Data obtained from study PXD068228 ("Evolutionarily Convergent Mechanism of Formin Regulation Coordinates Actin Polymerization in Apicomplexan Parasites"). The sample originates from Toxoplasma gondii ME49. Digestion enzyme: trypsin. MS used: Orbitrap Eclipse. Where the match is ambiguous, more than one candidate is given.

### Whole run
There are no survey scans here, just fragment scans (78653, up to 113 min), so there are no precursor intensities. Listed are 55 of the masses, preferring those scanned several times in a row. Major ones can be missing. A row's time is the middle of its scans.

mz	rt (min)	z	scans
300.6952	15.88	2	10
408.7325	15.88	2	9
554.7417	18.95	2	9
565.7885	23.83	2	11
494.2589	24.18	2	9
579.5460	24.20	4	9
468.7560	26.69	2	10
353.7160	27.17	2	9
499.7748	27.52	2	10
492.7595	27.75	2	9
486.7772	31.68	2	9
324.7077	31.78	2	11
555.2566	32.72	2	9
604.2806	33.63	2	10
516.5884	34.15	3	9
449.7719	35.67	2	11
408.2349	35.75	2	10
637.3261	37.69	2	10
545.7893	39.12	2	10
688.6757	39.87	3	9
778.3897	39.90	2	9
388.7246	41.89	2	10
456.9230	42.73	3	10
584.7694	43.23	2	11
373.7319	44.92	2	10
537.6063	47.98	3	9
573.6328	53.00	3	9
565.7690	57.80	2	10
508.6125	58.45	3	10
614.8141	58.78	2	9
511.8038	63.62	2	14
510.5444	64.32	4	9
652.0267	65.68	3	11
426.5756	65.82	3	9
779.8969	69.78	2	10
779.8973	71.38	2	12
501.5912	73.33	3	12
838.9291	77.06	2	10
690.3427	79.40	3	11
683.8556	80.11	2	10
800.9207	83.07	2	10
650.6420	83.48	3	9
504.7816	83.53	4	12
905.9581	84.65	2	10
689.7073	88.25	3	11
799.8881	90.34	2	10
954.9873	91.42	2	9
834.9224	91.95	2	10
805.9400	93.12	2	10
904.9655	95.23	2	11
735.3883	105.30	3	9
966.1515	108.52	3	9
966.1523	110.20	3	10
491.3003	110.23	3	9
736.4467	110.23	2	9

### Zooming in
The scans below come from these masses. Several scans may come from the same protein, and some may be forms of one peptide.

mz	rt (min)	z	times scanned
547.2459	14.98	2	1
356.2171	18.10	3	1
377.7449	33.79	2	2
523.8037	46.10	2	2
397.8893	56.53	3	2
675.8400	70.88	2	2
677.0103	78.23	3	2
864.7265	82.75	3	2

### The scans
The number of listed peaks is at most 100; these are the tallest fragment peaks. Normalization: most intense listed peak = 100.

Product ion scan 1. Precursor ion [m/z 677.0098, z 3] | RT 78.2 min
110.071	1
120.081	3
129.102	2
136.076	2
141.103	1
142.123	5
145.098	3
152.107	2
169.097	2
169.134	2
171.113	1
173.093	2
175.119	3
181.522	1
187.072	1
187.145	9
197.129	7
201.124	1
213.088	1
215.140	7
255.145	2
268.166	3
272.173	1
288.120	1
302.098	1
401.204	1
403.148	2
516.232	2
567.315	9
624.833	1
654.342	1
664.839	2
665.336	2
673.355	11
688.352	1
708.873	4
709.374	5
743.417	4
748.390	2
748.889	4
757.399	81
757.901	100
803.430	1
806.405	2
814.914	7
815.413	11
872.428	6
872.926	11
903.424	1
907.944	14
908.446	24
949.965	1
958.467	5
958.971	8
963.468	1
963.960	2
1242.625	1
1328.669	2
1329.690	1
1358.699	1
Ions assigned:
175.119 → y1 +R
272.173 → y2 +P
743.417 → y6
567.315 → y9++ +FSR
624.833 → y10++ +D
673.355 → y11++ +P
708.873 → y12++ +A
757.399 → y13++ +P
814.914 → y14++ +D
872.428 → y15++ +D
907.944 → y16++ +A
958.467 → y17++ +T
215.140 → b2 +LT
401.204 → b4 +AD
516.232 → b5 +D
255.145 → y2-NH3
1328.669 → y11-NH3
664.839 → y11-NH3++
748.390 → y13-H2O++
748.889 → y13-NH3++
806.405 → y14-NH3++
949.965 → y17-NH3++
197.129 → b2-H2O
268.166 → b3-H2O
187.145 → a2
141.103 → int. PA-CO
145.098 → int. TA-CO
169.097 → int. PA
173.093 → int. TA
187.072 → int. AD
213.088 → int. DP
288.120 → int. TAD
302.098 → int. ADD
403.148 → int. TADD
120.081 → imm F
665.336 → y11-NH3++ iso1
709.374 → y12++ iso1
757.901 → y13++ iso1
815.413 → y14++ iso1
872.926 → y15++ iso1
908.446 → y16++ iso1
958.971 → y17++ iso1
ID: LTADDPAPDFSRPFNLPR (very strong, 99%)
Protein: PGAP1 family protein (TGME49_205040, S8GDV6)

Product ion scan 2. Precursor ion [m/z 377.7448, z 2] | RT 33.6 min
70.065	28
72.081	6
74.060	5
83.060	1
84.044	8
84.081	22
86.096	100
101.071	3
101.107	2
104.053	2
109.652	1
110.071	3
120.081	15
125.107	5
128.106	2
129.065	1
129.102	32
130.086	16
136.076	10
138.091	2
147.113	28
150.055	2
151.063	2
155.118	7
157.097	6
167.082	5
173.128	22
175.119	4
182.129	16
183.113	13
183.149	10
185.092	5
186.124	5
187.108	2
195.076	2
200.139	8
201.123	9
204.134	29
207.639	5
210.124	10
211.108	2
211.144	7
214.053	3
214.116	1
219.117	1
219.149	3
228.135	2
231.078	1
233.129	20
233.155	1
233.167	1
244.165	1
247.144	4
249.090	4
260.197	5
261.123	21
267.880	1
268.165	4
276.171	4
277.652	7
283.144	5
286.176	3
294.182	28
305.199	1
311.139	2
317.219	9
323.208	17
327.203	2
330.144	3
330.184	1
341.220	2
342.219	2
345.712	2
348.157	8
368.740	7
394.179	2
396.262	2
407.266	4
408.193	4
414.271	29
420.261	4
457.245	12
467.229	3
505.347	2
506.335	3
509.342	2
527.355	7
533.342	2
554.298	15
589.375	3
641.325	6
Ions assigned:
147.113 → y1 +K
204.134 → y2 +G
317.219 → y3 +L
414.271 → y4 +P
207.639 → y4++
527.355 → y5 +L
228.135 → b2 +QV
341.220 → b3 +L
129.102 → y1-H2O
130.086 → y1-NH3
186.124 → y2-H2O
187.108 → y2-NH3
396.262 → y4-H2O
305.199 → y6-NH3++
210.124 → b2-H2O
211.108 → b2-NH3
323.208 → b3-H2O
420.261 → b4-H2O
533.342 → b5-H2O
101.071 → a1
200.139 → a2
368.740 → parent-H2O++
183.149 → int. LP-CO
211.144 → int. LP
268.165 → int. PLG
70.065 → imm P
72.081 → imm V
84.044 → imm Q-NH3
84.081 → imm K-NH3
86.096 → imm L/I
101.107 → imm K
ID: QVLPLGK (very strong, 99%)
Protein: PGAP1 family protein (TGME49_205040, S8GDV6)

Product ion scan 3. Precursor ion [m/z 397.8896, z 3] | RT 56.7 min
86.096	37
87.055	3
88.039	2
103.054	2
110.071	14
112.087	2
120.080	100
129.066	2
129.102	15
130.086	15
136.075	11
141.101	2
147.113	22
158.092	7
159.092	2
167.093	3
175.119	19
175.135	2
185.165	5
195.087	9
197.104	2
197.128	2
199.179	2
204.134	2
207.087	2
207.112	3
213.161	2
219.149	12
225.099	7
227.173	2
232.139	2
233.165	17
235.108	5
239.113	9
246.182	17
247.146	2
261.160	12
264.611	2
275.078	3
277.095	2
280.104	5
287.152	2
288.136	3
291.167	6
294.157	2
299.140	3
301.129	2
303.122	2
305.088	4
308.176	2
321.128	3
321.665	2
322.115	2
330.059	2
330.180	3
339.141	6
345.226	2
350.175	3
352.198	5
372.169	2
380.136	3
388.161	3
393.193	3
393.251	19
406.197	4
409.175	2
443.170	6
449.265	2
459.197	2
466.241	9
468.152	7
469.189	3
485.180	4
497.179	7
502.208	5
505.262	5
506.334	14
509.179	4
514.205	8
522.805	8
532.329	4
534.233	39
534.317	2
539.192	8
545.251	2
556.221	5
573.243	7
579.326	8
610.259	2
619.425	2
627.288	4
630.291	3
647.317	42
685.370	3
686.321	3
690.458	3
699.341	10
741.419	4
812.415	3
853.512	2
Ions assigned:
147.113 → y1 +K
246.182 → y2 +V
393.251 → y3 +F
197.128 → y3++
506.334 → y4 +L
619.425 → y5 +L
690.458 → y6 +A
853.512 → y7 +Y
339.141 → b3 +NSH
502.208 → b4 +Y
573.243 → b5 +A
686.321 → b6 +L
129.102 → y1-H2O
130.086 → y1-NH3
321.128 → b3-H2O
322.115 → b3-NH3
485.180 → b4-NH3
556.221 → b5-NH3
87.055 → a1
545.251 → a5
197.104 → int. SH-CO
199.179 → int. LL-CO
207.087 → int. SH-H2O
207.112 → int. YA-CO
219.149 → int. FV-CO
225.099 → int. SH
227.173 → int. LL
233.165 → int. LF-CO
235.108 → int. YA
247.146 → int. FV
261.160 → int. LF
301.129 → int. HY
372.169 → int. HYA
388.161 → int. SHY
459.197 → int. SHYA
86.096 → imm L/I
110.071 → imm H
120.080 → imm F
136.075 → imm Y
ID: NSHYALLFVK (very strong, 99%)
Protein: PGAP1 family protein (TGME49_205040, S8GDV6)

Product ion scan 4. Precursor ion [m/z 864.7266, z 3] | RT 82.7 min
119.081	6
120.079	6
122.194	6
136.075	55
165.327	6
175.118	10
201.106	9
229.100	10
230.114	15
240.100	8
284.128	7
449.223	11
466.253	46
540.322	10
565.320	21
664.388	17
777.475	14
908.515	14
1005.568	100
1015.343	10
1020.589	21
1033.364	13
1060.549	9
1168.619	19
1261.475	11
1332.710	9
Ions assigned:
175.118 → y1 +R
466.253 → y4 +PGH
565.320 → y5 +V
664.388 → y6 +V
777.475 → y7 +L
908.515 → y8 +M
1005.568 → y9 +P
1168.619 → y10 +Y
230.114 → b2 +TQ
1033.364 → b9
1261.475 → b11 +VE
449.223 → y4-NH3
1015.343 → b9-H2O
201.106 → int. PM-CO
229.100 → int. PM
540.322 → int. PMLVV
136.075 → imm Y
ID: TQEDEDEADVEYYPMLVVPGHR (very strong, 99%)
Protein: PGAP1 family protein (TGME49_205040, S8GDV6)

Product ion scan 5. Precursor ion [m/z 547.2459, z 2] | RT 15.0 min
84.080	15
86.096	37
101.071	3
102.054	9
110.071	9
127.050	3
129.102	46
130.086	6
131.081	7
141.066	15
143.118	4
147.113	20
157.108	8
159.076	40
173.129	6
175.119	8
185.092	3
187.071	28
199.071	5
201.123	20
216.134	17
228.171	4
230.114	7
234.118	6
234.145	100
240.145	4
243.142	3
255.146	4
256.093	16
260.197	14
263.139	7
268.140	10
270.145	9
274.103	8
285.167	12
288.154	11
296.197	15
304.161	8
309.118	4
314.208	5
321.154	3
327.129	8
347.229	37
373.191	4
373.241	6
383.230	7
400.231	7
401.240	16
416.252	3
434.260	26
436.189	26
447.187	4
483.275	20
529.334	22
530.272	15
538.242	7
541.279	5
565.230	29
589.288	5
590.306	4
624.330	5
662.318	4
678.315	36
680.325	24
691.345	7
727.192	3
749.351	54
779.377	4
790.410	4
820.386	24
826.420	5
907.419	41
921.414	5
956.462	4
Ions assigned:
147.113 → y1 +K
436.189 → y3 +C[Carbamidomethyl]E
565.230 → y4 +E
678.315 → y5 +L
749.351 → y6 +A
820.386 → y7 +A
907.419 → y8 +S
187.071 → b2 +GE
274.103 → b3 +S
129.102 → y1-H2O
130.086 → y1-NH3
256.093 → b3-H2O
327.129 → b4-H2O
159.076 → a2
538.242 → parent-H2O++
230.114 → int. SAA
84.080 → imm K-NH3
86.096 → imm L/I
102.054 → imm E
ID: GESAALEC[Carbamidomethyl]EK (very strong, 99%)
Protein: PGAP1 family protein (TGME49_205040, S8GDV6)

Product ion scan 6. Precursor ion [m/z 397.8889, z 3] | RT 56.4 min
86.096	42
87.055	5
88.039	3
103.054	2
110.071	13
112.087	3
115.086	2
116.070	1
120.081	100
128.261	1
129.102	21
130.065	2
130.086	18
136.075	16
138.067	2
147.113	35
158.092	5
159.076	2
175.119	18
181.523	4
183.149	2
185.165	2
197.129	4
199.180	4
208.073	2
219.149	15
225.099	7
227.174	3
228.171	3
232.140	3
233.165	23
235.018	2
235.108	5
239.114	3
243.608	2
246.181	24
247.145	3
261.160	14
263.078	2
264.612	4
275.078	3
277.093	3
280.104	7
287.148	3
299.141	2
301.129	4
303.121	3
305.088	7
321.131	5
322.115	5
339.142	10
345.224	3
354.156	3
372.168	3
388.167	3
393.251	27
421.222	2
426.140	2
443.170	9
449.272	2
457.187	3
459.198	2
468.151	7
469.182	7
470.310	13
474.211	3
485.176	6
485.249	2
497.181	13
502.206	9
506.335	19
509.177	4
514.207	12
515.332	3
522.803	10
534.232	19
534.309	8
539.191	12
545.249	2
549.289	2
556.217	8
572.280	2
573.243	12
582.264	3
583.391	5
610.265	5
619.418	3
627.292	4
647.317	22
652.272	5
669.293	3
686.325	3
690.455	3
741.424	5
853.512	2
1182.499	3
Same precursor as scan 3 and at about the same time. Recurring here: that scan's y1, y2, y3, y3++, y4, y5, y6 and y7.
Ions assigned:
147.113 → y1 +K
246.181 → y2 +V
393.251 → y3 +F
197.129 → y3++
506.335 → y4 +L
619.418 → y5 +L
690.455 → y6 +A
853.512 → y7 +Y
339.142 → b3 +NSH
502.206 → b4 +Y
573.243 → b5 +A
686.325 → b6 +L
129.102 → y1-H2O
130.086 → y1-NH3
228.171 → y2-H2O
321.131 → b3-H2O
322.115 → b3-NH3
485.176 → b4-NH3
556.217 → b5-NH3
669.293 → b6-NH3
87.055 → a1
474.211 → a4
545.249 → a5
199.180 → int. LL-CO
219.149 → int. FV-CO
225.099 → int. SH
227.174 → int. LL
233.165 → int. LF-CO
235.108 → int. YA
247.145 → int. FV
261.160 → int. LF
301.129 → int. HY
372.168 → int. HYA
459.198 → int. SHYA
485.249 → int. HYAL
86.096 → imm L/I
110.071 → imm H
120.081 → imm F
136.075 → imm Y
ID: NSHYALLFVK (very strong, 99%)
Protein: PGAP1 family protein (TGME49_205040, S8GDV6)

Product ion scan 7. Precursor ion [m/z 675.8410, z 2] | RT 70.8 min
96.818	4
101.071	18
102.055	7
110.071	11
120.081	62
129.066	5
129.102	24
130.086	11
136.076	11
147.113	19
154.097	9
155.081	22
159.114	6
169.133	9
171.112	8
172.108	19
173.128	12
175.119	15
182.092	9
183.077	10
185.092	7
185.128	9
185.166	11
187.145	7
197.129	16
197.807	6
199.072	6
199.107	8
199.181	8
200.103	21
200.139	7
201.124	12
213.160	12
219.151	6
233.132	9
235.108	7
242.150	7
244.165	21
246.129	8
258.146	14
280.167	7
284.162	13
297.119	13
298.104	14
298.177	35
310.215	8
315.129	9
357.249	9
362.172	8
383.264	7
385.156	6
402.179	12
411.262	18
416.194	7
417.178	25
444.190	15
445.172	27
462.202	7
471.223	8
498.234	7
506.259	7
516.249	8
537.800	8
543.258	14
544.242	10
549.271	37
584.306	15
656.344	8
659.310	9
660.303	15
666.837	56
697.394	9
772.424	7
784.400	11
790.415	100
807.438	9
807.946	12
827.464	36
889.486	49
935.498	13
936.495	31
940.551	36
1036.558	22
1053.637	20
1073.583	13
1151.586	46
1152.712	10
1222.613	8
Ions assigned:
147.113 → y1 +K
549.271 → y4 +C[Carbamidomethyl]LE
790.415 → y6 +IQ
889.486 → y7 +V
1036.558 → y8 +F
1151.586 → y9 +D
1222.613 → y10 +A
200.103 → b2 +QA
315.129 → b3 +D
462.202 → b4 +F
129.102 → y1-H2O
130.086 → y1-NH3
258.146 → y2-H2O
659.310 → y5-H2O
660.303 → y5-NH3
182.092 → b2-H2O
183.077 → b2-NH3
297.119 → b3-H2O
298.104 → b3-NH3
444.190 → b4-H2O
445.172 → b4-NH3
543.258 → b5-H2O
544.242 → b5-NH3
656.344 → b6-H2O
784.400 → b7-H2O
101.071 → a1
172.108 → a2
666.837 → parent-H2O++
185.166 → int. VI-CO
213.160 → int. VI
242.150 → int. IQ
362.172 → int. DFV
402.179 → int. IQC[Carbamidomethyl]
102.055 → imm E
120.081 → imm F
ID: QADFVIQC[Carbamidomethyl]LEK (very strong, 99%)
Protein: PGAP1 family protein (TGME49_205040, S8GDV6)

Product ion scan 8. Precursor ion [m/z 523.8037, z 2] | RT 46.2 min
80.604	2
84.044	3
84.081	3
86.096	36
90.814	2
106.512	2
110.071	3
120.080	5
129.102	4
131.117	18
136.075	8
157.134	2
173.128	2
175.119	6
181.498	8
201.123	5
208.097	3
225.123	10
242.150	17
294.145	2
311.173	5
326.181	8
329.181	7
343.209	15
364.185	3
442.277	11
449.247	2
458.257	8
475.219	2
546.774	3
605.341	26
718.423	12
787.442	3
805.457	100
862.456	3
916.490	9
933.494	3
Ions assigned:
175.119 → y1 +R
343.209 → y3 +PA
442.277 → y4 +V
718.423 → y6 +LY
805.457 → y7 +S
242.150 → b2 +LQ
329.181 → b3 +S
326.181 → y3-NH3
787.442 → y7-H2O
916.490 → y8-NH3
458.257 → y8-H2O++
225.123 → b2-NH3
311.173 → b3-H2O
173.128 → int. SL-CO
201.123 → int. SL
364.185 → int. SLY
84.044 → imm Q-NH3
86.096 → imm L/I
136.075 → imm Y
ID: LQSLYVPAR (very strong, 99%)
Protein: PGAP1 family protein (TGME49_205040, S8GDV6)

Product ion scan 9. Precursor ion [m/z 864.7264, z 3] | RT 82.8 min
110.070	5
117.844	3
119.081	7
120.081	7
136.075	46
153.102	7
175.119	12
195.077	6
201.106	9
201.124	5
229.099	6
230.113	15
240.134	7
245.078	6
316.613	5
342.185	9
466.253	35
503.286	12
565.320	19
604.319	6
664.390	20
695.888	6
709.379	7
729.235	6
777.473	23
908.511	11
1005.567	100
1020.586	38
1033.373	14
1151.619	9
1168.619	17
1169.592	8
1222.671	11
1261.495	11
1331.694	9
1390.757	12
The same precursor as scan 4 and at about the same time. Shared peaks include scan 4's b2, y1, y4, y5, y6, y7, y8 and y9.
Ions assigned:
175.119 → y1 +R
466.253 → y4 +PGH
565.320 → y5 +V
664.390 → y6 +V
777.473 → y7 +L
908.511 → y8 +M
1005.567 → y9 +P
503.286 → y9++
1331.694 → y11 +YY
230.113 → b2 +TQ
201.106 → int. PM-CO
229.099 → int. PM
245.078 → int. ED
342.185 → int. PML
110.070 → imm H
136.075 → imm Y
ID: TQEDEDEADVEYYPMLVVPGHR (very strong, 99%)
Protein: PGAP1 family protein (TGME49_205040, S8GDV6)

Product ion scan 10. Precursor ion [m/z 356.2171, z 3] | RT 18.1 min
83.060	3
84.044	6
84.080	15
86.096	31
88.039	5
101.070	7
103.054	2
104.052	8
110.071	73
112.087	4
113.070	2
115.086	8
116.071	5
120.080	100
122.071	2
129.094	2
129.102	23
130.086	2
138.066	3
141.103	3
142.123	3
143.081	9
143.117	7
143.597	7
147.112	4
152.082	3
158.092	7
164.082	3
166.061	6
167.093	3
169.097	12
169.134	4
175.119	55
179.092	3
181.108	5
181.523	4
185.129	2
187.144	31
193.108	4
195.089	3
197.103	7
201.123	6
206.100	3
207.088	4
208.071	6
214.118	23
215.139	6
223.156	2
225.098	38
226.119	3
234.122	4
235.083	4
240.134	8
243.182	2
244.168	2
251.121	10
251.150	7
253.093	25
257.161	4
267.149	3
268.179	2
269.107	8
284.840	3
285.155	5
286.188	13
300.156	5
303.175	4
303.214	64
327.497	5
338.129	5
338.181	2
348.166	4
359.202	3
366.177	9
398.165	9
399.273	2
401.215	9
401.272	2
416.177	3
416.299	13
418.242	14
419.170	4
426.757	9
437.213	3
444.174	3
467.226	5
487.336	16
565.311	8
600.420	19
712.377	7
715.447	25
Ions assigned:
175.119 → y1 +R
303.214 → y2 +K
416.299 → y3 +L
487.336 → y4 +A
600.420 → y5 +I
715.447 → y6 +D
426.757 → y7++ +H
284.840 → y7+++
215.139 → b2 +TL
467.226 → b4 +HD
158.092 → y1-NH3
286.188 → y2-NH3
143.597 → y2-NH3++
399.273 → y3-NH3
418.242 → y7-NH3++
187.144 → a2
185.129 → int. IA
223.156 → int. LH-CO
225.098 → int. HD-CO
251.150 → int. LH
253.093 → int. HD
300.156 → int. DIA
366.177 → int. LHD
437.213 → int. HDIA
84.080 → imm K-NH3
86.096 → imm L/I
88.039 → imm D
110.071 → imm H
112.087 → imm R-NH3
ID: TLHDIALKR (very strong, 99%)
Protein: PGAP1 family protein (TGME49_205040, S8GDV6)

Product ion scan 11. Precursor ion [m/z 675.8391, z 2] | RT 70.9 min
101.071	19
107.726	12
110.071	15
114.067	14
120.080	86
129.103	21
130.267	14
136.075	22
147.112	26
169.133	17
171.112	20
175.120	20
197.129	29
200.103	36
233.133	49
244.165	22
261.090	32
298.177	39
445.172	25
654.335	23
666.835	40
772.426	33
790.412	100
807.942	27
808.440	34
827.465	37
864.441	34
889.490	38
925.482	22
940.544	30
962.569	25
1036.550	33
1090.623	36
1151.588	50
Same precursor as scan 7 and at about the same time. Shared peaks include scan 7's b2, y1, y6, y7, y8 and y9.
Ions assigned:
147.112 → y1 +K
790.412 → y6
889.490 → y7 +V
1036.550 → y8 +F
1151.588 → y9 +D
200.103 → b2 +QA
129.103 → y1-H2O
445.172 → b4-NH3
101.071 → a1
666.835 → parent-H2O++
120.080 → imm F
ID: QADFVIQC[Carbamidomethyl]LEK (very strong, 99%)
Protein: PGAP1 family protein (TGME49_205040, S8GDV6)

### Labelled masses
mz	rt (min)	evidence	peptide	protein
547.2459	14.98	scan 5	GESAALEC[Carbamidomethyl]EK	PGAP1 family protein (S8GDV6)
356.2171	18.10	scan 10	TLHDIALKR	PGAP1 family protein (S8GDV6)
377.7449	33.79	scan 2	QVLPLGK	PGAP1 family protein (S8GDV6)
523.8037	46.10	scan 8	LQSLYVPAR	PGAP1 family protein (S8GDV6)
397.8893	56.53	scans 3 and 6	NSHYALLFVK	PGAP1 family protein (S8GDV6)
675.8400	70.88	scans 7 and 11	QADFVIQC[Carbamidomethyl]LEK	PGAP1 family protein (S8GDV6)
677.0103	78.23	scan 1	LTADDPAPDFSRPFNLPR	PGAP1 family protein (S8GDV6)
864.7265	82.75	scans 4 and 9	TQEDEDEADVEYYPMLVVPGHR	PGAP1 family protein (S8GDV6)

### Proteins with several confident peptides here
- Scans 1, 2, 3, 4, 5, 6, 7, 8, 9, 10 and 11: 8 peptides of PGAP1 family protein (TGME49_205040, S8GDV6). These scans cover residues 111-120, 185-212, 229-250, 255-270 and 344-363 of its 2110 residues.